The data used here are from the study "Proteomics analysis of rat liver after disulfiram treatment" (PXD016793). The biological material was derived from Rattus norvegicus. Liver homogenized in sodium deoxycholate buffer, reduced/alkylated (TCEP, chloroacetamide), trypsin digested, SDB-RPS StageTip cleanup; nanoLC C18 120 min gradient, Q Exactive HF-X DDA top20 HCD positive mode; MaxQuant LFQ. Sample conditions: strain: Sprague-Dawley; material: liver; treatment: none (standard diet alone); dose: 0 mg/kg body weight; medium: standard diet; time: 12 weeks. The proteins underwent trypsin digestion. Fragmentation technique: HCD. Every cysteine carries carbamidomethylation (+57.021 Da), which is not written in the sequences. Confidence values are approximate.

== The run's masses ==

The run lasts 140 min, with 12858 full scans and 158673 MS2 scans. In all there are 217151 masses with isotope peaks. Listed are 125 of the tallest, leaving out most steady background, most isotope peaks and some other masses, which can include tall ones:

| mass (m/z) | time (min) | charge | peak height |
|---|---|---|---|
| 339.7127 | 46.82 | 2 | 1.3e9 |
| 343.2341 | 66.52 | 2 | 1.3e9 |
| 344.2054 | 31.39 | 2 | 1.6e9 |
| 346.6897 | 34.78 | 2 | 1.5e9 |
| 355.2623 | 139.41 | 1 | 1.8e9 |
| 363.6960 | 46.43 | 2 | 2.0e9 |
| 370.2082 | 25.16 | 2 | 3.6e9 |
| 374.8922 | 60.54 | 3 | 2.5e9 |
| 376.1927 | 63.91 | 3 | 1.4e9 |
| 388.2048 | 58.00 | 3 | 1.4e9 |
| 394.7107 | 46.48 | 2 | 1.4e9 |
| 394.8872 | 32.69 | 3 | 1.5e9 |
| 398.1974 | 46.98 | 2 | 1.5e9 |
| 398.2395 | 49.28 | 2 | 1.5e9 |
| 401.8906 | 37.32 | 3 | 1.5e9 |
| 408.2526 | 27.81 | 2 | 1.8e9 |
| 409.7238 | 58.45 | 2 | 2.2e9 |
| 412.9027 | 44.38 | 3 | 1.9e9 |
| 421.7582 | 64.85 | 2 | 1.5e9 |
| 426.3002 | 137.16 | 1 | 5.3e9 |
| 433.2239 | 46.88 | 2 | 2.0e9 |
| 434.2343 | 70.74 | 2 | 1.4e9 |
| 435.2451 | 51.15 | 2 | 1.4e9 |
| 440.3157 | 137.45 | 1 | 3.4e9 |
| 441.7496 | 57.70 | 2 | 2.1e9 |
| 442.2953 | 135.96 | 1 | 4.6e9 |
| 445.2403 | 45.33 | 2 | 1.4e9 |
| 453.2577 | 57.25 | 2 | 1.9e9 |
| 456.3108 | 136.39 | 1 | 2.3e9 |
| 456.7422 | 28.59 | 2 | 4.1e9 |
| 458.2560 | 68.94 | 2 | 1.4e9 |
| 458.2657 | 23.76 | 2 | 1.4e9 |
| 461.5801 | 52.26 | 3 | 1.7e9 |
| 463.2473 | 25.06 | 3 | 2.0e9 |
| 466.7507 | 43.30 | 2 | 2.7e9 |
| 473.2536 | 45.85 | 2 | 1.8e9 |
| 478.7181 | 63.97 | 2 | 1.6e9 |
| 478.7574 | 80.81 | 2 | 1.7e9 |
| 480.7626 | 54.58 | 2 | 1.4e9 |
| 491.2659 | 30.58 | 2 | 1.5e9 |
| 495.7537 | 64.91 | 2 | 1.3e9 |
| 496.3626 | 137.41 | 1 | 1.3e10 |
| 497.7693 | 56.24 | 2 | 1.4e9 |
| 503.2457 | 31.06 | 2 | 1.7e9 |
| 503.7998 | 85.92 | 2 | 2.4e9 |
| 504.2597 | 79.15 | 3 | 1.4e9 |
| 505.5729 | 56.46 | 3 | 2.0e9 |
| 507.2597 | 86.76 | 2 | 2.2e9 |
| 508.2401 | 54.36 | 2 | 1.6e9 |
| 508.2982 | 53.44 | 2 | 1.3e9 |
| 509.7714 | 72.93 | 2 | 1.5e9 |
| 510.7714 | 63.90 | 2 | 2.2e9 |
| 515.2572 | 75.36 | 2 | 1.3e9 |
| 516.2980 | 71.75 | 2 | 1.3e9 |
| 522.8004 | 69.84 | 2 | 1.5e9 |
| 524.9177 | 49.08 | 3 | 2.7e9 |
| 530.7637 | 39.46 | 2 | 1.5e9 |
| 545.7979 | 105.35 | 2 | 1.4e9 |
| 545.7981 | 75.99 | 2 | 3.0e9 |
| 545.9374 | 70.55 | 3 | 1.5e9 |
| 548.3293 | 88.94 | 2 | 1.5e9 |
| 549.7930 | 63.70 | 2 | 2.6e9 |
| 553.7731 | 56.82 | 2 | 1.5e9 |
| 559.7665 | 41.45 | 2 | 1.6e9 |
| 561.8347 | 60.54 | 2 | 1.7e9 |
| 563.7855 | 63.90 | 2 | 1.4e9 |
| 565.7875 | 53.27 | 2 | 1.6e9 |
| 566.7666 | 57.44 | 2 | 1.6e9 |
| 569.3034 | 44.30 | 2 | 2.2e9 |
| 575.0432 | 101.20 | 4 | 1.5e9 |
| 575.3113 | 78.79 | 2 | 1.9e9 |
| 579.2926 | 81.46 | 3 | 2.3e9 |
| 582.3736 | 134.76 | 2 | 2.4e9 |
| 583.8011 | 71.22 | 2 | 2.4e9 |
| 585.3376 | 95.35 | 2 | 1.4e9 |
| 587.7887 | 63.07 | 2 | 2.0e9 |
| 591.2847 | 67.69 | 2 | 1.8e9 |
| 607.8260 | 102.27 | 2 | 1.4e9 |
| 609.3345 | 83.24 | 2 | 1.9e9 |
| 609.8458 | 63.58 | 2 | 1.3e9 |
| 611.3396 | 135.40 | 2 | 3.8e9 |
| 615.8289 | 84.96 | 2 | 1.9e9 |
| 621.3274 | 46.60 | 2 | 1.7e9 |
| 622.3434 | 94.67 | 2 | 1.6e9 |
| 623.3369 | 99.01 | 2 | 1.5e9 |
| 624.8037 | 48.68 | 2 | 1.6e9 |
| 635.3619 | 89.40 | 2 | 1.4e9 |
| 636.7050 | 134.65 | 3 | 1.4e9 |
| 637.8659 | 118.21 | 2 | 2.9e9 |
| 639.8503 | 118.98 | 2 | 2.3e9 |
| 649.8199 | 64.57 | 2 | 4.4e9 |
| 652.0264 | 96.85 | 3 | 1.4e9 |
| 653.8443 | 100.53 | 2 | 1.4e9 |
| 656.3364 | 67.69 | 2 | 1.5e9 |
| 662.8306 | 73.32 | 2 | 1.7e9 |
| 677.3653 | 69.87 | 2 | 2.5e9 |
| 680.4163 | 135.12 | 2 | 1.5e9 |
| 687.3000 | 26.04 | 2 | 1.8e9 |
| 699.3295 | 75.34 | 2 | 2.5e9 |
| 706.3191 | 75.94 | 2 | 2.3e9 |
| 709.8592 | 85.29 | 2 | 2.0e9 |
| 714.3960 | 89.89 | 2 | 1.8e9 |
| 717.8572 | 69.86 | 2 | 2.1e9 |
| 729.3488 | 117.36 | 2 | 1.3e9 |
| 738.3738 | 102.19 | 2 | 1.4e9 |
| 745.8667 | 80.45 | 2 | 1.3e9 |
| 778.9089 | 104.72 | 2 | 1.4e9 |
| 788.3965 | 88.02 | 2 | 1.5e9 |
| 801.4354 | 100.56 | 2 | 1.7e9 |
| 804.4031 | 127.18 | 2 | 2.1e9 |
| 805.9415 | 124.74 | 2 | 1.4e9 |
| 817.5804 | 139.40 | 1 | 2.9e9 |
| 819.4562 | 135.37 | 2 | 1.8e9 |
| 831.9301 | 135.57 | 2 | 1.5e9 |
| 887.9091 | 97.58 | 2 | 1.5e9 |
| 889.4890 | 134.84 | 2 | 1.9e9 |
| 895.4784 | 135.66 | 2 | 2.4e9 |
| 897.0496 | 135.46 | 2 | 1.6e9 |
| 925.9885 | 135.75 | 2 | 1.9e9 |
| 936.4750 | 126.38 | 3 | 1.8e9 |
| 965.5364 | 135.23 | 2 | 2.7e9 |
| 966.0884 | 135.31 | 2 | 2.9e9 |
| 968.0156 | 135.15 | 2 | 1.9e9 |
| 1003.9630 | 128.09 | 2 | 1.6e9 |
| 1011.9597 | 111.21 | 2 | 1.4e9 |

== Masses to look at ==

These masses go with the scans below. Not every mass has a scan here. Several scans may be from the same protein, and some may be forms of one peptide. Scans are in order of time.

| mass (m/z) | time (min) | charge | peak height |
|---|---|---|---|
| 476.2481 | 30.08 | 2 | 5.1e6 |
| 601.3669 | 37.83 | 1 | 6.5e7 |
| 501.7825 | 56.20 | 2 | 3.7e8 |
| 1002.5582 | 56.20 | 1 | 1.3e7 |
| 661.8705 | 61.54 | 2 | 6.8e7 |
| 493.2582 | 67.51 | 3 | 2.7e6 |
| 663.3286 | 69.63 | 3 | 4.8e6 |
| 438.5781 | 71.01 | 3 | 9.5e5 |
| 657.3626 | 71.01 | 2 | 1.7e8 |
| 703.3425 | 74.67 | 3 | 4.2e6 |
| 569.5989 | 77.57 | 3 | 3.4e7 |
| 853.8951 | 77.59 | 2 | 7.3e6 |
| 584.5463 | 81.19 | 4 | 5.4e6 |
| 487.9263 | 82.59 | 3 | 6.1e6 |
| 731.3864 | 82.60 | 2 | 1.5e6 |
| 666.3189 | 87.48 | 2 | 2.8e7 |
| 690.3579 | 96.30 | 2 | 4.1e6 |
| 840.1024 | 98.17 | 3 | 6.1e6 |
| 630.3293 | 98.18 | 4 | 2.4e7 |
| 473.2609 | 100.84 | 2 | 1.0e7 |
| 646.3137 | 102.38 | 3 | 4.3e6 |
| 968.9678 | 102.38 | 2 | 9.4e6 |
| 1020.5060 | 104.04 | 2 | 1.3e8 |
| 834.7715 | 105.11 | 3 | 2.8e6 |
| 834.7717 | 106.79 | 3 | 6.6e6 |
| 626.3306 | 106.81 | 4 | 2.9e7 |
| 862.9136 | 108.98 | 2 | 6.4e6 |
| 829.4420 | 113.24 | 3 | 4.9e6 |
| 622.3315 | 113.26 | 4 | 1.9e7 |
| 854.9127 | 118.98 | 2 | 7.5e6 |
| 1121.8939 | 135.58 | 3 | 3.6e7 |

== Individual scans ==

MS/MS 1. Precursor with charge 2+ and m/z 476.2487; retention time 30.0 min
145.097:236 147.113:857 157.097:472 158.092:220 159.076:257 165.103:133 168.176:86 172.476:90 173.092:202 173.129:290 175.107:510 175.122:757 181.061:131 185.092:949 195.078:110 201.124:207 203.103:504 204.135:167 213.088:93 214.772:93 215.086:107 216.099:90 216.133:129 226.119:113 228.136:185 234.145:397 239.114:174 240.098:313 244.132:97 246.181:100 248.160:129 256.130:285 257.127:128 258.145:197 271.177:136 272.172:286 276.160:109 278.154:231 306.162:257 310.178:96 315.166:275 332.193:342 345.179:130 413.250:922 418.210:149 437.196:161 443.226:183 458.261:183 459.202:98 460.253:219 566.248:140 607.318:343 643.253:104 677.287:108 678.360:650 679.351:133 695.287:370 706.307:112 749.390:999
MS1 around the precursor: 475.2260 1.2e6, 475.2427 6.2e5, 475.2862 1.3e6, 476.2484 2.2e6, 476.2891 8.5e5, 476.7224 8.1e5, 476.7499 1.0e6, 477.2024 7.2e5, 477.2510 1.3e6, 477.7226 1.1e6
Putative peptide: TTAAFQQGK
ID confidence: confident, 99%
Fragment annotation: 147.113 -> y1; 204.135 -> y2; 332.193 -> y3; 460.253 -> y4; 607.318 -> y5; 678.360 -> y6; 749.390 -> y7; 203.103 -> b2; 345.179 -> b4; 315.166 -> y3-NH3; 443.226 -> y4-NH3; 185.092 -> b2-H2O; 256.130 -> b3-H2O; 175.107 -> a2; 145.097 -> int TA-CO; 173.092 -> int TA; 257.127 -> int QQ; 418.210 -> int AAFQ

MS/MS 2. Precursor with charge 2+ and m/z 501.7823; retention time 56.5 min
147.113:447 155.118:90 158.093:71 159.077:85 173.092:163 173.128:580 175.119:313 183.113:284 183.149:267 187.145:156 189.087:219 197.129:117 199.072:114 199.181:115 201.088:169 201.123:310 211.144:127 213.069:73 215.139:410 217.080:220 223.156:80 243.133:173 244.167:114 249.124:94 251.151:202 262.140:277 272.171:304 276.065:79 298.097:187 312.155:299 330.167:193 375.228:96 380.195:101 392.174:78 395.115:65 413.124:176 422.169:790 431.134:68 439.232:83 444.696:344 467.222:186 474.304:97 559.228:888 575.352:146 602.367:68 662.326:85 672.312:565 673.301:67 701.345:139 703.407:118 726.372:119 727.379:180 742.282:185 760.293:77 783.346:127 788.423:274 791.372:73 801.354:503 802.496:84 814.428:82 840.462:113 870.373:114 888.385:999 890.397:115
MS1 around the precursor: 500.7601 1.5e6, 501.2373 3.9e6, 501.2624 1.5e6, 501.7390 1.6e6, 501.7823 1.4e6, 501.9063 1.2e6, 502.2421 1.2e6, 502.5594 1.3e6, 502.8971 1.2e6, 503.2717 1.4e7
Putative peptide: LTDAQVLSR
ID confidence: confident, 99%
Fragment annotation: 175.119 -> y1; 474.304 -> y4; 602.367 -> y5; 788.423 -> y7; 215.139 -> b2; 330.167 -> b3; 158.093 -> y1-NH3; 197.129 -> b2-H2O; 312.155 -> b3-H2O; 187.145 -> a2
Looks chimeric with: LSELHCDK [z=2] - 147.113 -> y1; 201.123 -> b2; 262.140 -> y2; 422.169 -> y3; 559.228 -> y4; 672.312 -> y5; 801.354 -> y6; 888.385 -> y7

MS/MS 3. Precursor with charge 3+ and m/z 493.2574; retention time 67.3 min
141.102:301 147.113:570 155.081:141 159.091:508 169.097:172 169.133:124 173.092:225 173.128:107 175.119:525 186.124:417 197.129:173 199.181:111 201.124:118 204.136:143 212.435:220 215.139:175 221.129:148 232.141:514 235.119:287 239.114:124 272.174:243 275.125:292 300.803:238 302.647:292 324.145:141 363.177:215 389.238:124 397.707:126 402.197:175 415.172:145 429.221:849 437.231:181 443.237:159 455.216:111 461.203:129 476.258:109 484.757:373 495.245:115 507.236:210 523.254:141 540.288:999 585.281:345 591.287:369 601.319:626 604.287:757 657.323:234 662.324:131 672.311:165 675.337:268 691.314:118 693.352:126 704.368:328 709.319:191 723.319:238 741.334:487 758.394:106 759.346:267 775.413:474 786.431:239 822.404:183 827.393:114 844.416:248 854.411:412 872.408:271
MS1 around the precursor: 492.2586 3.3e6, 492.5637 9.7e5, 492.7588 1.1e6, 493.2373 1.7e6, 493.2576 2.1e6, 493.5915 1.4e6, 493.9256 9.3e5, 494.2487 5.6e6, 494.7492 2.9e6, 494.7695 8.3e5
Putative peptide: PHQIDIAVPANM[Oxidation]R
ID confidence: confident, 99%
Fragment annotation: 175.119 -> y1; 507.236 -> y4; 604.287 -> y5; 302.647 -> y5^2; 235.119 -> b2; 363.177 -> b3; 476.258 -> b4; 591.287 -> b5; 704.368 -> b6; 775.413 -> b7; 443.237 -> y4-CH4SO; 540.288 -> y5-CH4SO

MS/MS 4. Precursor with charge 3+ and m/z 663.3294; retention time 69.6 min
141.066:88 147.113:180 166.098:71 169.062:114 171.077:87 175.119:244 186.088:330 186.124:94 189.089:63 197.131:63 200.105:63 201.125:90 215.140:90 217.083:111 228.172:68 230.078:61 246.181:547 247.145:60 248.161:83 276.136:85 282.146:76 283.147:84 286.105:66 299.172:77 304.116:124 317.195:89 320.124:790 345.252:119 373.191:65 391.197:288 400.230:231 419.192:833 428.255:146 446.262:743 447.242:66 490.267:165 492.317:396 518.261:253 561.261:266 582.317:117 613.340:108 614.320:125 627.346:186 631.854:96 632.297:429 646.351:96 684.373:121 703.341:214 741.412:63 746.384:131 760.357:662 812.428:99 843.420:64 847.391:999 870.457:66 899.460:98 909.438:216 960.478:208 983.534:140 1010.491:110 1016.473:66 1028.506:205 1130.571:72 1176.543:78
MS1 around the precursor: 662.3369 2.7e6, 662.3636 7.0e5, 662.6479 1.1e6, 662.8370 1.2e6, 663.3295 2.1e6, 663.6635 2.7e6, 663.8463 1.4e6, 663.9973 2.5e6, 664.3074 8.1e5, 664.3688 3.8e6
Putative peptide: no reliable match

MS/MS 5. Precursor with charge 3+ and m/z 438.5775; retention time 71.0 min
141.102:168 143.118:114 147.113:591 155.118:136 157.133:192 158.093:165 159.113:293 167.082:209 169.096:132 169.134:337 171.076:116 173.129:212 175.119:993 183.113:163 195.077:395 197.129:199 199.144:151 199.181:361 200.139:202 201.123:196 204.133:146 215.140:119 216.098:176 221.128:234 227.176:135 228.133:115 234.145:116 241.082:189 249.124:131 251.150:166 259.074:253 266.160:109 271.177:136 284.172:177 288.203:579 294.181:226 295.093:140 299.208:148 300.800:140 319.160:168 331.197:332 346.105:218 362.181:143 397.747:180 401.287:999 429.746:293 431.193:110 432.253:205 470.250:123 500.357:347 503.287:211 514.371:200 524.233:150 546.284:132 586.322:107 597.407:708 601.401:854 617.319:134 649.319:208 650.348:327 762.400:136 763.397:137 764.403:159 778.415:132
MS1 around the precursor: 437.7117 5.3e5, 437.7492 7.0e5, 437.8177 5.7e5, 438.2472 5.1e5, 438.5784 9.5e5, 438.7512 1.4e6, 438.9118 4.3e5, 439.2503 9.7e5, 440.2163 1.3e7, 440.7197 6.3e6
Putative peptide: SQQSASGAPVLLR
ID confidence: confident, 99%
Fragment annotation: 175.119 -> y1; 288.203 -> y2; 401.287 -> y3; 500.357 -> y4; 597.407 -> y5; 299.208 -> y5^2; 216.098 -> b2; 431.193 -> b4; 158.093 -> y1-NH3; 271.177 -> y2-NH3; 397.747 -> y8-H2O^2

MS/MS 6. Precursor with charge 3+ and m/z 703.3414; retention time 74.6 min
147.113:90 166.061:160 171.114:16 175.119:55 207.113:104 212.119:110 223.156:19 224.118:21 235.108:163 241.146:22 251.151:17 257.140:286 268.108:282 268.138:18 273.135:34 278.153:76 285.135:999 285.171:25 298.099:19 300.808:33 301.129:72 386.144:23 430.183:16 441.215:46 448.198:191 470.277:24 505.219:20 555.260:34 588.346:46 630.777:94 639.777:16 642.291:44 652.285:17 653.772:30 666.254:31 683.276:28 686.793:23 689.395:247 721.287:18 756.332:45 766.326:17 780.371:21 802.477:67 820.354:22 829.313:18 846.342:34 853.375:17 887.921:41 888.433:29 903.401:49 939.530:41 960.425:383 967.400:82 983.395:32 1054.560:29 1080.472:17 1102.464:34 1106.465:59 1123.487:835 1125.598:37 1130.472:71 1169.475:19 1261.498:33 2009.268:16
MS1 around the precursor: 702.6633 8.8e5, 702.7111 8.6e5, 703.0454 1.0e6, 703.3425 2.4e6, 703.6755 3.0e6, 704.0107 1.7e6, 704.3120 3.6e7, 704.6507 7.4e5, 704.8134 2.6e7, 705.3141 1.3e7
Putative peptide: YAVNTHCHADHITGSGVLR
ID confidence: confident, 99%
Fragment annotation: 175.119 -> y1; 588.346 -> y6; 689.395 -> y7; 802.477 -> y8; 939.530 -> y9; 470.277 -> y9^2; 1054.560 -> y10; 1125.598 -> y11; 780.371 -> y14^2; 887.921 -> y16^2; 235.108 -> b2; 846.342 -> b7; 1169.475 -> b10; 653.772 -> b11^2; 207.113 -> a2

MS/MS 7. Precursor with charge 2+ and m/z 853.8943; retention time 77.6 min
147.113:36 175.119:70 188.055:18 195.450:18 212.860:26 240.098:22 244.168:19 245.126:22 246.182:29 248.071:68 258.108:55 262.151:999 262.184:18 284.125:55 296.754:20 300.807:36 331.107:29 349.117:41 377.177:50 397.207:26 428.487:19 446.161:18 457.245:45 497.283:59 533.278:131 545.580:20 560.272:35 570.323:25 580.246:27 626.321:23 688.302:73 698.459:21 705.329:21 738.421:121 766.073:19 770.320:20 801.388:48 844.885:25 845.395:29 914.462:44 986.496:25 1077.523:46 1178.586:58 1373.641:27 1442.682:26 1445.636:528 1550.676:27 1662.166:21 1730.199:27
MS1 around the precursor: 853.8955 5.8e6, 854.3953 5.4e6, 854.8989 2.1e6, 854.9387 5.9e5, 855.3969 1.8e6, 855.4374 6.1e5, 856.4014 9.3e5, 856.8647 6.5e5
Putative peptide: SCTYTYLLGDRDSR
ID confidence: confident, 99%
Fragment annotation: 175.119 -> y1; 262.151 -> y2; 377.177 -> y3; 533.278 -> y4; 705.329 -> y6; 248.071 -> b2; 349.117 -> b3; 1445.636 -> b12; 245.126 -> y2-NH3; 688.302 -> y6-NH3; 801.388 -> y7-NH3; 914.462 -> y8-NH3; 457.245 -> y8-H2O^2; 1077.523 -> y9-NH3; 1178.586 -> y10-NH3; 1442.682 -> y12-NH3; 331.107 -> b3-H2O; 844.885 -> prec-H2O^2

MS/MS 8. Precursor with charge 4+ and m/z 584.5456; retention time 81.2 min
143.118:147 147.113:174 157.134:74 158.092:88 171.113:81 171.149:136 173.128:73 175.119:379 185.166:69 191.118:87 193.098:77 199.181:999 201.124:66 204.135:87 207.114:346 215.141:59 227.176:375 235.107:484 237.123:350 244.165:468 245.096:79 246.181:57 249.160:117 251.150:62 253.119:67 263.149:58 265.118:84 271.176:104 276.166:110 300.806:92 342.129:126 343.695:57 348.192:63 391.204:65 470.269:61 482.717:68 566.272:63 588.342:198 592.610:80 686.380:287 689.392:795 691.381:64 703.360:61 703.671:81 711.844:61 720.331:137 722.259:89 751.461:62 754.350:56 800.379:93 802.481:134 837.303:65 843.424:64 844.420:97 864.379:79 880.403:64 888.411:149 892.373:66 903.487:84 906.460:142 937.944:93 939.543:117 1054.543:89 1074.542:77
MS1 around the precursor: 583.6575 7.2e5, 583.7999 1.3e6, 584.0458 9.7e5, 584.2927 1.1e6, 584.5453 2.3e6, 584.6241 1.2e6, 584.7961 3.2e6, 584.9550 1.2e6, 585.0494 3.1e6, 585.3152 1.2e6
Compared with scan 6, this peptide measures about 227.15 Da heavier. The peaks in common include that scan's y1, y6, y7, y8, y9, y9^2 and y10.
Putative peptide: LLYAVN[Deamidated]THCHADHITGSGVLR
ID confidence: probable, 95%
Fragment annotation: 175.119 -> y1; 588.342 -> y6; 689.392 -> y7; 802.481 -> y8; 939.543 -> y9; 470.269 -> y9^2; 1054.543 -> y10; 711.844 -> y13^2; 888.411 -> y16^2; 592.610 -> y16^3; 937.944 -> y17^2; 703.671 -> y19^3; 227.176 -> b2; 158.092 -> y1-NH3; 271.176 -> y2-NH3; 199.181 -> a2; 143.118 -> int AV-CO; 171.113 -> int AV; 207.114 -> int YA-CO; 235.107 -> int YA; 251.150 -> int HI; 348.192 -> int LYA

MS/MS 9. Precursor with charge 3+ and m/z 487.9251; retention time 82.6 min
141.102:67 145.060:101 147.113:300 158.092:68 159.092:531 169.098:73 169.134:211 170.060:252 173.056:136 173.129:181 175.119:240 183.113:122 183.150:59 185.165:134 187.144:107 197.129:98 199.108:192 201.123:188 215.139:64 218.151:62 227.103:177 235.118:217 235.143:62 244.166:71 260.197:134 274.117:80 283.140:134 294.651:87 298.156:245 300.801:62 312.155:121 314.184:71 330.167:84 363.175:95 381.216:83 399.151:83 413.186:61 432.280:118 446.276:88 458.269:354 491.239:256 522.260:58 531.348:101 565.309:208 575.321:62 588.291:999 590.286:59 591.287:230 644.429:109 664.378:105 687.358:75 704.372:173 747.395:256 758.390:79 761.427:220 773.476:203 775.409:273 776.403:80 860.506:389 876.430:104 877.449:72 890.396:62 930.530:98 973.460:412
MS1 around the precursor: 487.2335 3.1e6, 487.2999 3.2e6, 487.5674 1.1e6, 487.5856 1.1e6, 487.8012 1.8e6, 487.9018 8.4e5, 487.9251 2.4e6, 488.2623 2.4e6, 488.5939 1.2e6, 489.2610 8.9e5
Against scan 3, this peptide measures about 16.00 Da lighter. The peaks in common include that scan's b2, b3, b5, b6, b7 and y1. Moved by the same mass, divided by the ion's charge: that scan's y4 to 491.239, y5 to 588.291, y5^2 to 294.651.
Putative peptide: PHQIDIAVPANMR
ID confidence: confident, 99%
Fragment annotation: 175.119 -> y1; 491.239 -> y4; 588.291 -> y5; 294.651 -> y5^2; 687.358 -> y6; 758.390 -> y7; 235.118 -> b2; 363.175 -> b3; 591.287 -> b5; 704.372 -> b6; 775.409 -> b7; 158.092 -> y1-NH3; 283.140 -> int PAN

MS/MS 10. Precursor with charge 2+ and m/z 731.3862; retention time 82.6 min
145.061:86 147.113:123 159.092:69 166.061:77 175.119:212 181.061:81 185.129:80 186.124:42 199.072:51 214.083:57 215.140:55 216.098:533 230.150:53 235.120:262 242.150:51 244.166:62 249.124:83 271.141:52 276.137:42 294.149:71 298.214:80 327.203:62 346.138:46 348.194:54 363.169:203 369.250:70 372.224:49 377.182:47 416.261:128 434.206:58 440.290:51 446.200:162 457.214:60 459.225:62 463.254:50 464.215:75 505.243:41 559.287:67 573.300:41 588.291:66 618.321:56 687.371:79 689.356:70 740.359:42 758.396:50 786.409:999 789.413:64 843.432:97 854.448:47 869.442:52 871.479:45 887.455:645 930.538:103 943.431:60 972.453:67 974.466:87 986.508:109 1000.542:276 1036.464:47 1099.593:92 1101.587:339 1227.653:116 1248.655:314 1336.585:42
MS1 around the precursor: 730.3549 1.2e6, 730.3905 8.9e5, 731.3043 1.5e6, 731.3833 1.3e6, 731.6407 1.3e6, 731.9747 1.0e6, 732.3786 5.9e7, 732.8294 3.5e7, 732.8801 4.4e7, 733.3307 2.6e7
The same neutral mass as scan 9, in a different charge state and at about the same time. Recurring here: that scan's b2, y1, y5, y6 and y7.
Putative peptide: PHQIDIAVPANMR
ID confidence: probable, 90%
Fragment annotation: 175.119 -> y1; 588.291 -> y5; 687.371 -> y6; 758.396 -> y7; 871.479 -> y8; 986.508 -> y9; 1099.593 -> y10; 1227.653 -> y11; 235.120 -> b2; 854.448 -> y8-NH3

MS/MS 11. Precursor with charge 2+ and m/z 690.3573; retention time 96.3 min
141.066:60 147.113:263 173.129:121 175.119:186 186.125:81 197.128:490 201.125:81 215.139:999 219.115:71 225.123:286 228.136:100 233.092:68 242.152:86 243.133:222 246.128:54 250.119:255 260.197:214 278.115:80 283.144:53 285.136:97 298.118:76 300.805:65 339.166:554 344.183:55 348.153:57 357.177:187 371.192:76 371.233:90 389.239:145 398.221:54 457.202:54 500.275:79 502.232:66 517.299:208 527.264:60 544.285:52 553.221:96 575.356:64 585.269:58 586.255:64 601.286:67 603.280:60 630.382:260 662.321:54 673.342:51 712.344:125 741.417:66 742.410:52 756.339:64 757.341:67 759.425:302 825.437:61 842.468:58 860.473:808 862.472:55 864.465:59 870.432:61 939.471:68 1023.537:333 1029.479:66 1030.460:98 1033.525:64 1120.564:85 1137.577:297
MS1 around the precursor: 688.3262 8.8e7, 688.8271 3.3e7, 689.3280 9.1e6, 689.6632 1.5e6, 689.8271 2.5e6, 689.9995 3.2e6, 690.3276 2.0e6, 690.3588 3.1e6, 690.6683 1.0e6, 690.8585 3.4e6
Putative peptide: ELNYTELQELK
ID confidence: confident, 99%
Fragment annotation: 147.113 -> y1; 260.197 -> y2; 389.239 -> y3; 517.299 -> y4; 630.382 -> y5; 759.425 -> y6; 860.473 -> y7; 1023.537 -> y8; 1137.577 -> y9; 243.133 -> b2; 357.177 -> b3; 371.233 -> y3-H2O; 500.275 -> y4-NH3; 741.417 -> y6-H2O; 842.468 -> y7-H2O; 225.123 -> b2-H2O; 339.166 -> b3-H2O; 502.232 -> b4-H2O; 603.280 -> b5-H2O; 215.139 -> a2; 228.136 -> int LN; 242.152 -> int LQ; 250.119 -> int NY-CO; 278.115 -> int NY; 344.183 -> int TEL; 371.192 -> int ELQ
Looks chimeric with: HFIEQGINVCLCQSYAK [z=3] - 285.136 -> b2; 398.221 -> b3; 527.264 -> b4; 712.344 -> b6; 756.339 -> y6; 939.471 -> b8

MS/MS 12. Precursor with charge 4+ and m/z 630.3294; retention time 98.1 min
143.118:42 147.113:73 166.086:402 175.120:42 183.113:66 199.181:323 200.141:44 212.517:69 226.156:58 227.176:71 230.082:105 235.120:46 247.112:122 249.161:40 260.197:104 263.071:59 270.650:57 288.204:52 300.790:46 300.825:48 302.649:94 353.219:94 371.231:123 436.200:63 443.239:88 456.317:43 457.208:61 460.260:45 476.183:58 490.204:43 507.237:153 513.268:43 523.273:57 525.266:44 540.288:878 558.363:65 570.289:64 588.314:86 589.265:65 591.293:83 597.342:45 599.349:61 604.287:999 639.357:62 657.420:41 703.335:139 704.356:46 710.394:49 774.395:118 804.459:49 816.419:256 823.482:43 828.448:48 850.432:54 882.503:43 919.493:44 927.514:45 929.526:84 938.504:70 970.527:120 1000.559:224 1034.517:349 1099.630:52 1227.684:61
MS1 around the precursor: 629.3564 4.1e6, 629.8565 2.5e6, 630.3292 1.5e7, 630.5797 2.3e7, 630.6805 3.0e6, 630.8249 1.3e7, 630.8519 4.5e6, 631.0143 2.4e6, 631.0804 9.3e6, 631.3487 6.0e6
Against scan 3, the neutral mass is about 1040.54 Da heavier. Recurring here: that scan's y1, y4, y5 and y5^2.
Putative peptide: VM[Oxidation]DNLNLPKPHQIDIAVPANM[Oxidation]R
ID confidence: probable, 90%
Fragment annotation: 175.120 -> y1; 436.200 -> y3; 507.237 -> y4; 604.287 -> y5; 302.649 -> y5^2; 774.395 -> y7; 247.112 -> b2; 476.183 -> b4; 589.265 -> b5; 816.419 -> b14^2; 443.239 -> y4-CH4SO; 490.204 -> y4-NH3; 540.288 -> y5-CH4SO; 270.650 -> y5-CH4SO^2; 639.357 -> y6-CH4SO; 710.394 -> y7-CH4SO; 823.482 -> y8-CH4SO; 938.504 -> y9-CH4SO; 183.113 -> b2-CH4SO; 525.266 -> b5-CH4SO; 457.208 -> int DNLN; 591.293 -> int PHQID

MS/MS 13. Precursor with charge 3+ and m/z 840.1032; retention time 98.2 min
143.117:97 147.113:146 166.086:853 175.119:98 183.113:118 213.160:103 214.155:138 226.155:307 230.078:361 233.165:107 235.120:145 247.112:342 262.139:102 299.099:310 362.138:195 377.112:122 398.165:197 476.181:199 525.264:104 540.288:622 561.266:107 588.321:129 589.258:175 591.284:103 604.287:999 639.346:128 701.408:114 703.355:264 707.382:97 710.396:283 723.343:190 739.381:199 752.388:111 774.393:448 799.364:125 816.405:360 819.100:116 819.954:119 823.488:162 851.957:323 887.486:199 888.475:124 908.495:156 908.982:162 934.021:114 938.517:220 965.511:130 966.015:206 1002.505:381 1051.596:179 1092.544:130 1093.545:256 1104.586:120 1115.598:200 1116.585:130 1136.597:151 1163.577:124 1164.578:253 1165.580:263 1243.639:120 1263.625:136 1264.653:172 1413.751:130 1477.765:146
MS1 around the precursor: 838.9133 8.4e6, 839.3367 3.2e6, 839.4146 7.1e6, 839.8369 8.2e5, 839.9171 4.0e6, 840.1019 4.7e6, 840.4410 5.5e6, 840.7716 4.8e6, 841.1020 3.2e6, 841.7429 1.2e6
The same neutral mass as scan 12, in a different charge state and at about the same time. The peaks in common include scan 12's b2, b4, b5, y1, y5 and y7.
Putative peptide: VM[Oxidation]DNLNLPKPHQIDIAVPANM[Oxidation]R
ID confidence: confident, 99%
Fragment annotation: 175.119 -> y1; 604.287 -> y5; 703.355 -> y6; 774.393 -> y7; 887.486 -> y8; 1002.505 -> y9; 1115.598 -> y10; 1243.639 -> y11; 1477.765 -> y13; 739.381 -> y13^2; 851.957 -> y15^2; 908.495 -> y16^2; 965.511 -> y17^2; 1136.597 -> y20^2; 247.112 -> b2; 362.138 -> b3; 476.181 -> b4; 589.258 -> b5; 540.288 -> y5-CH4SO; 710.396 -> y7-CH4SO; 1051.596 -> y10-CH4SO; 1413.751 -> y13-CH4SO; 707.382 -> y13-CH4SO^2; 819.954 -> y15-CH4SO^2; 183.113 -> b2-CH4SO; 525.264 -> b5-CH4SO; 799.364 -> b7-NH3; 1163.577 -> b21-H2O^2; 561.266 -> a5; 377.112 -> int M[Oxidation]DN; 588.321 -> int PKPHQ; 701.408 -> int PKPHQI; 966.015 -> y17^2 M+1

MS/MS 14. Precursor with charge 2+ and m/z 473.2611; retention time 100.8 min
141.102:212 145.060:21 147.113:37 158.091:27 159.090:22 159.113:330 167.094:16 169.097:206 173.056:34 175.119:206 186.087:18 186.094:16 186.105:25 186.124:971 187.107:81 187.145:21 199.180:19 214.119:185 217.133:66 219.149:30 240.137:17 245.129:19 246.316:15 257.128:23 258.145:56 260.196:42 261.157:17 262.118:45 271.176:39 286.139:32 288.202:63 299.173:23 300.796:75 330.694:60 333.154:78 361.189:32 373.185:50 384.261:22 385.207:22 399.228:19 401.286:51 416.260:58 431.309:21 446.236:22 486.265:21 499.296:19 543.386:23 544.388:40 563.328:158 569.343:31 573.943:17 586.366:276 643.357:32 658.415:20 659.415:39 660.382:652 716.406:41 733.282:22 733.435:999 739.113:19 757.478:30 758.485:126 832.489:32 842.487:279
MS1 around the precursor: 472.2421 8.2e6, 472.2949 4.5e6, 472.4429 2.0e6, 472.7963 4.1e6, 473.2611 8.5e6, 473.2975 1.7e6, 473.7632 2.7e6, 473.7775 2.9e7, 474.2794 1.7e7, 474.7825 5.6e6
Putative peptide: not identified

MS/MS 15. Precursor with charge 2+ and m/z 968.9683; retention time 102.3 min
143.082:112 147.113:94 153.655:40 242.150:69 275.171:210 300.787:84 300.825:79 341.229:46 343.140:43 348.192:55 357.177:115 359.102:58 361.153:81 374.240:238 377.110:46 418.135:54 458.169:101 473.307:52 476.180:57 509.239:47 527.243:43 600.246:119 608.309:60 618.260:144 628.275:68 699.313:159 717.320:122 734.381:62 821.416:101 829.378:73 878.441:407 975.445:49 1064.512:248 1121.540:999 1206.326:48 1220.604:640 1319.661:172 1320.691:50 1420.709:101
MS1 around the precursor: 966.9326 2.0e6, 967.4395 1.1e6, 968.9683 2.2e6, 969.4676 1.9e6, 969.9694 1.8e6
Putative peptide: AAVDCTVVGWGSCTVVGAK
ID confidence: confident, 99%
Fragment annotation: 147.113 -> y1; 275.171 -> y3; 374.240 -> y4; 473.307 -> y5; 734.381 -> y7; 821.416 -> y8; 878.441 -> y9; 1064.512 -> y10; 1121.540 -> y11; 1220.604 -> y12; 1319.661 -> y13; 1420.709 -> y14; 143.082 -> b2; 242.150 -> b3; 357.177 -> b4; 618.260 -> b6; 717.320 -> b7; 600.246 -> b6-H2O; 699.313 -> b7-H2O; 343.140 -> int CTV-H2O; 359.102 -> int DCT-H2O; 361.153 -> int CTV; 377.110 -> int DCT; 476.180 -> int VDCT

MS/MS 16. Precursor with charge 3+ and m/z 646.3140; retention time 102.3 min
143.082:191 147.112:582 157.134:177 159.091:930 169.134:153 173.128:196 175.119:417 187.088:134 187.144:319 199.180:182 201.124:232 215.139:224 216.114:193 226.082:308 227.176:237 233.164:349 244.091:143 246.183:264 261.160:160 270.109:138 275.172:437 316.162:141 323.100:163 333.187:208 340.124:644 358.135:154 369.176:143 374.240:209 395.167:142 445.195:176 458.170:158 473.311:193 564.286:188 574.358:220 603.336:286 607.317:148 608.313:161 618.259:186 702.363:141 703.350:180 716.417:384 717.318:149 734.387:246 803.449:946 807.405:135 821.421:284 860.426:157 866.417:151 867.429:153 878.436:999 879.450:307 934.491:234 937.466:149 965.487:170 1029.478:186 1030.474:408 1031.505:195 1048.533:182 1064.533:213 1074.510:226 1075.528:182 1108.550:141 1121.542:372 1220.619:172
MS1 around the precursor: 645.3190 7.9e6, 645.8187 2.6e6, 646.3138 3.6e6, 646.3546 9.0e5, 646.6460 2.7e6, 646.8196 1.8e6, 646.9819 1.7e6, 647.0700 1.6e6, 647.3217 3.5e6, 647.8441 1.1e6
The same neutral mass as scan 15, in a different charge state and at about the same time. Shared peaks include that scan's y4, y5, y7, y8, y9, y10, y11 and y12.
Putative peptide: AAVDCTVVGWGSCTVVGAK
ID confidence: confident, 99%
Fragment annotation: 147.112 -> y1; 275.172 -> y3; 374.240 -> y4; 473.311 -> y5; 574.358 -> y6; 734.387 -> y7; 821.421 -> y8; 878.436 -> y9; 1064.533 -> y10; 1121.542 -> y11; 1220.619 -> y12; 143.082 -> b2; 618.259 -> b6; 717.318 -> b7; 201.124 -> y2-NH3; 860.426 -> y9-H2O; 702.363 -> y14-NH3^2; 159.091 -> imm(W)

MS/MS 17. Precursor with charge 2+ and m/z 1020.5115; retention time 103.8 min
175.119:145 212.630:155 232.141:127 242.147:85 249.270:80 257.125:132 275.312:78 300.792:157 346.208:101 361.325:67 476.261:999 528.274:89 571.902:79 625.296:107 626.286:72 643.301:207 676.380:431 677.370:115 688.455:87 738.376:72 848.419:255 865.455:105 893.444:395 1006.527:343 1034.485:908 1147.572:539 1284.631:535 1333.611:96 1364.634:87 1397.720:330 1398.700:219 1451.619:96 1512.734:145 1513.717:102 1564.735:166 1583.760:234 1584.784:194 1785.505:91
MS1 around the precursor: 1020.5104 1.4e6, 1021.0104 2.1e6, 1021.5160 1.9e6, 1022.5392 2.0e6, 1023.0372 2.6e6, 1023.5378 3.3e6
Putative peptide: LSGAQADLHIGEGDSIPFGR
ID confidence: confident, 99%
Fragment annotation: 175.119 -> y1; 232.141 -> y2; 476.261 -> y4; 676.380 -> y6; 848.419 -> y8; 1034.485 -> y10; 1147.572 -> y11; 1284.631 -> y12; 1397.720 -> y13; 1512.734 -> y14; 1583.760 -> y15; 528.274 -> b6; 643.301 -> b7; 893.444 -> b9; 1006.527 -> b10; 1364.634 -> b14; 1564.735 -> b16; 625.296 -> b7-H2O; 626.286 -> b7-NH3; 738.376 -> b8-H2O; 257.125 -> int GAQ

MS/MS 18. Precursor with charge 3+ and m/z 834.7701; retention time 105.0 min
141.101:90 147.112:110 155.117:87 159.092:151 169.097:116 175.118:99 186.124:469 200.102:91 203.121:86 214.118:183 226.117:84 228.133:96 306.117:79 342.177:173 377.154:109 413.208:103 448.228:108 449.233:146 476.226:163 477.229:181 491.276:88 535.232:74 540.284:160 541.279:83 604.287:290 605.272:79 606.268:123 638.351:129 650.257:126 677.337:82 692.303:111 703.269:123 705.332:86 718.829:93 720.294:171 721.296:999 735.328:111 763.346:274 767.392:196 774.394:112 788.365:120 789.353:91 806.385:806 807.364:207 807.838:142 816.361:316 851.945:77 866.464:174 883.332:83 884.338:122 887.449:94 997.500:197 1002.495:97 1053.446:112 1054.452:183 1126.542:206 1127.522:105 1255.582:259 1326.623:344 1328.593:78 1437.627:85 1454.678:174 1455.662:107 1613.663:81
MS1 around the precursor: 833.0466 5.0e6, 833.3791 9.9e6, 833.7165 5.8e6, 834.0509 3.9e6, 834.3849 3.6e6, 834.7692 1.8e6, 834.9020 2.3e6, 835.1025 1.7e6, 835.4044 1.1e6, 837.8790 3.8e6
Against scan 13, the neutral mass is about 16.00 Da lighter. Recurring here: that scan's y1, y5, y7, y9 and y15^2.
Putative peptide: VMDNLNLPKPHQIDIAVPANM[Oxidation]R
ID confidence: possible, 60%
Fragment annotation: 175.118 -> y1; 604.287 -> y5; 774.394 -> y7; 1002.495 -> y9; 851.945 -> y15^2; 540.284 -> y5-CH4SO; 203.121 -> a2
Looks chimeric with: NVQAEEMVEFSSGLK [z=2] - 147.112 -> y1; 214.118 -> b2; 342.177 -> b3; 638.351 -> y6; 767.392 -> y7; 866.464 -> y8; 997.500 -> y9; 1126.542 -> y10; 1255.582 -> y11; 1326.623 -> y12; 1454.678 -> y13

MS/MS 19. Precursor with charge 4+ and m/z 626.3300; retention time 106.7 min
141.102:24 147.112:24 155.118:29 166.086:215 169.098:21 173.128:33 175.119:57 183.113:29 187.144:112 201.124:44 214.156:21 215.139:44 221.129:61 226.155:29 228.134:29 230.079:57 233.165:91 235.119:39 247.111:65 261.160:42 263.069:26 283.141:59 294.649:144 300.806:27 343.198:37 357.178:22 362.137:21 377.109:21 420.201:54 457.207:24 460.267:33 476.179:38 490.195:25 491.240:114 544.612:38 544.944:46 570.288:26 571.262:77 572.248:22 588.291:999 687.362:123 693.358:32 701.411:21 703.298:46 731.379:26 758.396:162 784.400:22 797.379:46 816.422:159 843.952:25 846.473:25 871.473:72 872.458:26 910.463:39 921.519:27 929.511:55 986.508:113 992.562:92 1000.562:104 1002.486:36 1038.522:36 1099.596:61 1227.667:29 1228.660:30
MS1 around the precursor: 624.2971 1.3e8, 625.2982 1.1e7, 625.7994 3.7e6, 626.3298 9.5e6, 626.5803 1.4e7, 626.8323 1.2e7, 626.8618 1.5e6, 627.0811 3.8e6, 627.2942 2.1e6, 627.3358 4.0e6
Against scan 13, the neutral mass is about 16.00 Da lighter. Recurring here: scan 13's b2, b3, b4 and y1. Moved by the same mass: that scan's y5 to 588.291, y6 to 687.362, y7 to 758.396, y8 to 871.473, y9 to 986.508.
Putative peptide: VM[Oxidation]DNLNLPKPHQIDIAVPANMR
ID confidence: confident, 99%
Fragment annotation: 175.119 -> y1; 420.201 -> y3; 491.240 -> y4; 588.291 -> y5; 294.649 -> y5^2; 687.362 -> y6; 758.396 -> y7; 871.473 -> y8; 986.508 -> y9; 1099.596 -> y10; 1227.667 -> y11; 731.379 -> y13^2; 843.952 -> y15^2; 247.111 -> b2; 362.137 -> b3; 476.179 -> b4; 703.298 -> b6; 816.422 -> b14^2; 544.612 -> b14^3; 183.113 -> b2-CH4SO; 571.262 -> b5-H2O; 693.358 -> b12-H2O^2; 141.102 -> int PA-CO; 169.098 -> int PA; 226.155 -> int PK; 228.134 -> int NL; 230.079 -> int DN; 235.119 -> int PH; 263.069 -> int M[Oxidation]D; 283.141 -> int PAN; 357.178 -> int QID; 377.109 -> int M[Oxidation]DN; 457.207 -> int DNLN; 460.267 -> int PKPH; 490.195 -> int M[Oxidation]DNL; 701.411 -> int PKPHQI; 544.944 -> b14^3 M+1; 1228.660 -> y11 M+1

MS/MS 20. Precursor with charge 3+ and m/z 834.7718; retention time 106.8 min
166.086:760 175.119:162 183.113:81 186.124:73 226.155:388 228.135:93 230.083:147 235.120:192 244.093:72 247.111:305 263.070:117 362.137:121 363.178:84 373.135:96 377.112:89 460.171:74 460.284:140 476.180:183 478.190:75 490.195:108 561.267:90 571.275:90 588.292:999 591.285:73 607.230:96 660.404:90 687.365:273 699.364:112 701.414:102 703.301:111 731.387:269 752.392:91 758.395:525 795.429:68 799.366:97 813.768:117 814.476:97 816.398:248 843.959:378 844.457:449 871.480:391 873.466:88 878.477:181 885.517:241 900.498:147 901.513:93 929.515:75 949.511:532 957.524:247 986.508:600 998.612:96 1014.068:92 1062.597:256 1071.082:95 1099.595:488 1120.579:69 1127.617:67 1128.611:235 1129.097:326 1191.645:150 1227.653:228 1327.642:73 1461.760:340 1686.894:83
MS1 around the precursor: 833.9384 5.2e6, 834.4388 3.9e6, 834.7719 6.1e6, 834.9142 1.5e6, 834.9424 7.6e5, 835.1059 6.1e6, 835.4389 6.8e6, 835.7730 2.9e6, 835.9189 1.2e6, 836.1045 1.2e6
Same neutral mass as scan 19, at another charge and at about the same time. Shared peaks include scan 19's y6, y7, y8, y9, y10, y11, y13^2 and y15^2.
Putative peptide: VM[Oxidation]DNLNLPKPHQIDIAVPANMR
ID confidence: confident, 99%
Fragment annotation: 175.119 -> y1; 588.292 -> y5; 687.365 -> y6; 758.395 -> y7; 871.480 -> y8; 986.508 -> y9; 1099.595 -> y10; 1227.653 -> y11; 1461.760 -> y13; 731.387 -> y13^2; 795.429 -> y14^2; 1686.894 -> y15; 843.959 -> y15^2; 900.498 -> y16^2; 957.524 -> y17^2; 1014.068 -> y18^2; 1071.082 -> y19^2; 1128.611 -> y20^2; 247.111 -> b2; 362.137 -> b3; 476.180 -> b4; 703.301 -> b6; 816.398 -> b7; 571.275 -> y5-NH3; 183.113 -> b2-CH4SO; 752.392 -> b7-CH4SO; 799.366 -> b7-NH3; 1120.579 -> b10-H2O; 226.155 -> int PK; 228.135 -> int NL; 235.120 -> int PH; 263.070 -> int M[Oxidation]D; 363.178 -> int PHQ; 377.112 -> int M[Oxidation]DN; 490.195 -> int M[Oxidation]DNL; 591.285 -> int PHQID; 844.457 -> y15^2 M+1
Looks chimeric with: FSNEEIAM[Oxidation]ATVTALR [z=2] - 460.284 -> y4; 478.190 -> b4; 660.404 -> y6; 878.477 -> y8; 949.511 -> y9; 1062.597 -> y10; 1191.645 -> y11

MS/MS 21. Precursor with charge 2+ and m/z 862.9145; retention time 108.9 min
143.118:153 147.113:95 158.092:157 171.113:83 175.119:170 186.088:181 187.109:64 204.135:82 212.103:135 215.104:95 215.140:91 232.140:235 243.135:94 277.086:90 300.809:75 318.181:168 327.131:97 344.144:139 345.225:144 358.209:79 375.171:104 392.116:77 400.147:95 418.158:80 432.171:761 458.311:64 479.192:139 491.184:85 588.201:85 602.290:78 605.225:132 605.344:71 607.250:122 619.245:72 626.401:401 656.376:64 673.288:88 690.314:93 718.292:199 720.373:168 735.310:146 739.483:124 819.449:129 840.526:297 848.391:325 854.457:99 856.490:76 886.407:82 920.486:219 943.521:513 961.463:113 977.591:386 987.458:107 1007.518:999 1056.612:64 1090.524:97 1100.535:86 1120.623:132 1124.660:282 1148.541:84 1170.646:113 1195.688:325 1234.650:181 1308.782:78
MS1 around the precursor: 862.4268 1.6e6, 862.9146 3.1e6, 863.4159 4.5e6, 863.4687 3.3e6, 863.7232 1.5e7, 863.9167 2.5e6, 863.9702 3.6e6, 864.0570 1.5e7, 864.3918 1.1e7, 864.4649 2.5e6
Putative peptide: VDEM[Oxidation]NISTVDM[Oxidation]ILGR
ID confidence: confident, 99%
Fragment annotation: 175.119 -> y1; 232.140 -> y2; 345.225 -> y3; 458.311 -> y4; 605.344 -> y5; 720.373 -> y6; 819.449 -> y7; 920.486 -> y8; 1007.518 -> y9; 1120.623 -> y10; 1234.650 -> y11; 215.104 -> b2; 344.144 -> b3; 491.184 -> b4; 605.225 -> b5; 158.092 -> y1-NH3; 656.376 -> y6-CH4SO; 856.490 -> y8-CH4SO; 943.521 -> y9-CH4SO; 1056.612 -> y10-CH4SO; 1170.646 -> y11-CH4SO; 588.201 -> b5-NH3; 987.458 -> b9-H2O; 187.109 -> a2; 375.171 -> int M[Oxidation]NI; 392.116 -> int DEM[Oxidation]
Looks chimeric with: GGSSEIAFHTIPLIQR [z=2] - 418.158 -> b5; 626.401 -> y5; 739.483 -> y6; 840.526 -> y7; 886.407 -> b9; 977.591 -> y8; 1100.535 -> b11; 1124.660 -> y9; 1308.782 -> y11

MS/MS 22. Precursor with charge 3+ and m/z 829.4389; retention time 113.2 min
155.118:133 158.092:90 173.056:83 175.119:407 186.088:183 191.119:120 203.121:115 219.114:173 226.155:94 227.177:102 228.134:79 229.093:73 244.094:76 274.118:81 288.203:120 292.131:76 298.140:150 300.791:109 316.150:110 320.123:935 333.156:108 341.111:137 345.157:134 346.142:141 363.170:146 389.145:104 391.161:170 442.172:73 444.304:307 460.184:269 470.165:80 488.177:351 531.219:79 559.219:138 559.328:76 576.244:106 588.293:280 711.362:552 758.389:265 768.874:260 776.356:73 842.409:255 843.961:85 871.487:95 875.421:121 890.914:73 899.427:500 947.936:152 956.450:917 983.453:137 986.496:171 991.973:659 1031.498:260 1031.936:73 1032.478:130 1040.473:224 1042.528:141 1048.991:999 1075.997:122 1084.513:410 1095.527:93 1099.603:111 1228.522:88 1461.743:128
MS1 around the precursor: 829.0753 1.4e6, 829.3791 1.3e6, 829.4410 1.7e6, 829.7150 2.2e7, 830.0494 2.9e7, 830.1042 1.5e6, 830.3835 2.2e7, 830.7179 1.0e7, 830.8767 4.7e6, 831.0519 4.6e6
Against scan 19, this peptide measures about 16.00 Da lighter. Recurring here: that scan's y1, y5, y7, y8, y9, y10 and y15^2. Moved by the same mass: that scan's b3 to 346.142, b4 to 460.184.
Putative peptide: VMDNLNLPKPHQIDIAVPANMR
ID confidence: probable, 90%
Fragment annotation: 175.119 -> y1; 588.293 -> y5; 758.389 -> y7; 871.487 -> y8; 986.496 -> y9; 1099.603 -> y10; 1461.743 -> y13; 843.961 -> y15^2; 346.142 -> b3; 460.184 -> b4; 158.092 -> y1-NH3; 442.172 -> b4-H2O; 203.121 -> a2

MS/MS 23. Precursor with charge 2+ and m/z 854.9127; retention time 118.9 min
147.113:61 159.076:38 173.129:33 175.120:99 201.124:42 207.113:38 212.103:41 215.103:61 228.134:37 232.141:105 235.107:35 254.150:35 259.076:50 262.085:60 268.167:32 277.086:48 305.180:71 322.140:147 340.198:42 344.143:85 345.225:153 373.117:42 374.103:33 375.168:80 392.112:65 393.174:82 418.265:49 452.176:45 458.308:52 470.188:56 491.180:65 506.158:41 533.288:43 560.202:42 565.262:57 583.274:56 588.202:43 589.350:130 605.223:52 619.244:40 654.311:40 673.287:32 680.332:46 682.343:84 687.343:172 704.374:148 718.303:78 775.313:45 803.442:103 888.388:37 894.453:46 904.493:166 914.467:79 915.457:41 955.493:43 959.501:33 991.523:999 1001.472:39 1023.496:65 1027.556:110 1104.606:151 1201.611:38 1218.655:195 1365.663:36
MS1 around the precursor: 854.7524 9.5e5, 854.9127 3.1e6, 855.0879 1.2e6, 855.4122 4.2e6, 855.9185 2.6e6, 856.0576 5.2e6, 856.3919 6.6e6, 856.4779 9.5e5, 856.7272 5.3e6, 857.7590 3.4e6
Relative to scan 21, this peptide measures about 16.00 Da lighter. Shared peaks include that scan's b2, b3, b4, b5, y1, y2, y3 and y4. Shifted by that mass: scan 21's y5 to 589.350, y6 to 704.374, y7 to 803.442, y8 to 904.493, y9 to 991.523.
Putative peptide: VDEM[Oxidation]NISTVDMILGR
ID confidence: confident, 99%
Fragment annotation: 175.120 -> y1; 232.141 -> y2; 345.225 -> y3; 458.308 -> y4; 589.350 -> y5; 704.374 -> y6; 803.442 -> y7; 904.493 -> y8; 991.523 -> y9; 1104.606 -> y10; 1218.655 -> y11; 215.103 -> b2; 344.143 -> b3; 491.180 -> b4; 605.223 -> b5; 718.303 -> b6; 687.343 -> y6-NH3; 1201.611 -> y11-NH3; 588.202 -> b5-NH3; 654.311 -> b6-CH4SO; 173.129 -> int IS-CO; 201.124 -> int IS; 228.134 -> int NI; 259.076 -> int EM[Oxidation]-H2O; 262.085 -> int M[Oxidation]N; 277.086 -> int EM[Oxidation]; 374.103 -> int DEM[Oxidation]-H2O; 375.168 -> int M[Oxidation]NI; 392.112 -> int DEM[Oxidation]; 506.158 -> int DEM[Oxidation]N

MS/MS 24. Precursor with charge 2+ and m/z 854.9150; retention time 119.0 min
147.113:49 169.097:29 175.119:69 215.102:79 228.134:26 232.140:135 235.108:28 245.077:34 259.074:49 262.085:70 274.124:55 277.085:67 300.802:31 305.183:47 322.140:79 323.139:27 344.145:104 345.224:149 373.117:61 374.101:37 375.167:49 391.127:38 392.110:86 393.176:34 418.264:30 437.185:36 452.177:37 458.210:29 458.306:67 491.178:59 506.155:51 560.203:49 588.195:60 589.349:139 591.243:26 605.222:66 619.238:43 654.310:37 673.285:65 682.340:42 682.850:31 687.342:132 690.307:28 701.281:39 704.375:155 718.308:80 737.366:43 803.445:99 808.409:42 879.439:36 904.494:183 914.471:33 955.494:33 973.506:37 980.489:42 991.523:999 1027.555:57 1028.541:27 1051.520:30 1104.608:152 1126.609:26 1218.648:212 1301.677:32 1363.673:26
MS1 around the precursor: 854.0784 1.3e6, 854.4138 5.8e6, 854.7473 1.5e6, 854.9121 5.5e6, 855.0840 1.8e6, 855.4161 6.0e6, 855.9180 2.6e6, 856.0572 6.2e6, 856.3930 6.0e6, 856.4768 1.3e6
Same precursor as scan 23 and at about the same time. Shared peaks include scan 23's y4, y5, y6, y7, y8, y9, y10 and y11.
Putative peptide: VDEM[Oxidation]NISTVDMILGR
ID confidence: confident, 99%
Fragment annotation: 175.119 -> y1; 232.140 -> y2; 345.224 -> y3; 458.306 -> y4; 589.349 -> y5; 704.375 -> y6; 803.445 -> y7; 904.494 -> y8; 991.523 -> y9; 1104.608 -> y10; 1218.648 -> y11; 215.102 -> b2; 344.145 -> b3; 491.178 -> b4; 605.222 -> b5; 718.308 -> b6; 687.342 -> y6-NH3; 973.506 -> y9-H2O; 588.195 -> b5-NH3; 654.310 -> b6-CH4SO; 701.281 -> b6-NH3; 690.307 -> a6; 228.134 -> int NI; 245.077 -> int DE; 259.074 -> int EM[Oxidation]-H2O; 262.085 -> int M[Oxidation]N; 277.085 -> int EM[Oxidation]; 373.117 -> int EM[Oxidation]N-H2O; 374.101 -> int DEM[Oxidation]-H2O; 375.167 -> int M[Oxidation]NI; 391.127 -> int EM[Oxidation]N; 392.110 -> int DEM[Oxidation]; 506.155 -> int DEM[Oxidation]N

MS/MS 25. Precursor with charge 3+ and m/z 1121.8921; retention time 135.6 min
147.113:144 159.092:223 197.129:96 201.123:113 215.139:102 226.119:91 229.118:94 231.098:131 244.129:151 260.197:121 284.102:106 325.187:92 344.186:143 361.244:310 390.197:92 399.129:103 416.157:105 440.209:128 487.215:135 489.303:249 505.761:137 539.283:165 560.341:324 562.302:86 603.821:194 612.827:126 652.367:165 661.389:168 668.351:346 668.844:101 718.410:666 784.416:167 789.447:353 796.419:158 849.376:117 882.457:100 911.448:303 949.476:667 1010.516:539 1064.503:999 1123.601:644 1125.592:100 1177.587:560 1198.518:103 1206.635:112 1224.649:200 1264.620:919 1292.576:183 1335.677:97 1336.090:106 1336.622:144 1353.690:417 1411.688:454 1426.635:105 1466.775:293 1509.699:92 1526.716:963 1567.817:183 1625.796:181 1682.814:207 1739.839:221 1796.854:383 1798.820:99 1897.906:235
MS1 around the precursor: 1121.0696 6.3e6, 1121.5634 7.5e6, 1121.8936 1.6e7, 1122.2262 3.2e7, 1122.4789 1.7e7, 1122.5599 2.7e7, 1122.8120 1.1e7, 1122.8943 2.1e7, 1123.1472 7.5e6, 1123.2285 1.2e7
Putative peptide: DLDKPVQDVITELTGGGVDFSLDCAGTAQTLK
ID confidence: confident, 99%
Fragment annotation: 147.113 -> y1; 260.197 -> y2; 361.244 -> y3; 489.303 -> y4; 560.341 -> y5; 661.389 -> y6; 718.410 -> y7; 789.447 -> y8; 949.476 -> y9; 1064.503 -> y10; 1177.587 -> y11; 1264.620 -> y12; 1411.688 -> y13; 1526.716 -> y14; 1625.796 -> y15; 1682.814 -> y16; 1739.839 -> y17; 1796.854 -> y18; 1897.906 -> y19; 229.118 -> b2; 796.419 -> b7; 911.448 -> b8; 1010.516 -> b9; 505.761 -> b9^2; 1123.601 -> b10; 562.302 -> b10^2; 1224.649 -> b11; 612.827 -> b11^2; 1353.690 -> b12; 1466.775 -> b13; 1567.817 -> b14; 784.416 -> b14^2; 1509.699 -> y14-NH3; 390.197 -> b7-NH3^2; 1206.635 -> b11-H2O; 603.821 -> b11-H2O^2; 1335.677 -> b12-H2O; 201.123 -> a2; 197.129 -> int PV; 215.139 -> int IT; 231.098 -> int TE; 244.129 -> int DK; 325.187 -> int PVQ; 539.283 -> int PVQDV; 652.367 -> int PVQDVI

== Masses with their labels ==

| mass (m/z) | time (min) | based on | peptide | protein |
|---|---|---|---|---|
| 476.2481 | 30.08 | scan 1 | TTAAFQQGK | Snrpc |
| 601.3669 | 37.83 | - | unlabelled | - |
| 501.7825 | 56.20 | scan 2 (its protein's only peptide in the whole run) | LTDAQVLSR | Rfc2 (rests on one peptide) |
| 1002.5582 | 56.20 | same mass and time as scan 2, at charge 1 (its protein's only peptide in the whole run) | LTDAQVLSR | Rfc2 (rests on one peptide) |
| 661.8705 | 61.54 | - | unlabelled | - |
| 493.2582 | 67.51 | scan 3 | PHQIDIAVPANM[Oxidation]R | Ethe1 |
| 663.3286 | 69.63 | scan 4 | unlabelled | - |
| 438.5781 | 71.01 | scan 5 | SQQSASGAPVLLR | Ethe1 |
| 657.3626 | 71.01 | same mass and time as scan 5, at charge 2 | SQQSASGAPVLLR | Ethe1 |
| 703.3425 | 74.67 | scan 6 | YAVNTHCHADHITGSGVLR | Ethe1 |
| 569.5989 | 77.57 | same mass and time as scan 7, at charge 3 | SCTYTYLLGDRDSR | Ethe1 |
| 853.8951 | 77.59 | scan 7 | SCTYTYLLGDRDSR | Ethe1 |
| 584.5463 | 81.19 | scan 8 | LLYAVN[Deamidated]THCHADHITGSGVLR | Ethe1 |
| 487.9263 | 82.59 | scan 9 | PHQIDIAVPANMR | Ethe1 |
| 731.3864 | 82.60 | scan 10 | PHQIDIAVPANMR | Ethe1 |
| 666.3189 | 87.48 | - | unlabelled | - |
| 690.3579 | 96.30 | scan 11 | ELNYTELQELK | Tbc1d24 |
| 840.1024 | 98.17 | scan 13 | VM[Oxidation]DNLNLPKPHQIDIAVPANM[Oxidation]R | Ethe1 |
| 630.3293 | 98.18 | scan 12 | VM[Oxidation]DNLNLPKPHQIDIAVPANM[Oxidation]R | Ethe1 |
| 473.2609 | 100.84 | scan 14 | unlabelled | - |
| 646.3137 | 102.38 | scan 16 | AAVDCTVVGWGSCTVVGAK | Adh4 |
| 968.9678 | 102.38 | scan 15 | AAVDCTVVGWGSCTVVGAK | Adh4 |
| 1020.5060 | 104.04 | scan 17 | LSGAQADLHIGEGDSIPFGR | Ethe1 |
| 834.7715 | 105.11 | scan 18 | VMDNLNLPKPHQIDIAVPANM[Oxidation]R (uncertain) | Ethe1, if the peptide is right |
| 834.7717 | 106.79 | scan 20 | VM[Oxidation]DNLNLPKPHQIDIAVPANMR | Ethe1 |
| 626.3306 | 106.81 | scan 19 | VM[Oxidation]DNLNLPKPHQIDIAVPANMR | Ethe1 |
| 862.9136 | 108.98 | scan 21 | VDEM[Oxidation]NISTVDM[Oxidation]ILGR | Adh4 |
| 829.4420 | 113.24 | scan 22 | VMDNLNLPKPHQIDIAVPANMR | Ethe1 |
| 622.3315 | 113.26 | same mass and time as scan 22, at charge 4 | VMDNLNLPKPHQIDIAVPANMR | Ethe1 |
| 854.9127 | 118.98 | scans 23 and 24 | VDEM[Oxidation]NISTVDMILGR | Adh4 |
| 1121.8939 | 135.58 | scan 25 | DLDKPVQDVITELTGGGVDFSLDCAGTAQTLK | Adh4 |

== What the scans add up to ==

- Scans 3, 5, 6, 7, 8, 9, 10, 12, 13, 17, 19, 20 and 22: 7 peptides of Persulfide dioxygenase ETHE1, mitochondrial (Ethe1, A6J903). These scans cover residues 14-26, 33-46, 72-92, 105-124 and 225-246 of its 254 residues. Scan 18 may belong here too.
- Scans 15, 16, 21, 23, 24 and 25: 3 peptides of All-trans-retinol dehydrogenase [NAD(+)] ADH4 (Adh4, Q64563). These scans cover residues 250-315 of its 377 residues.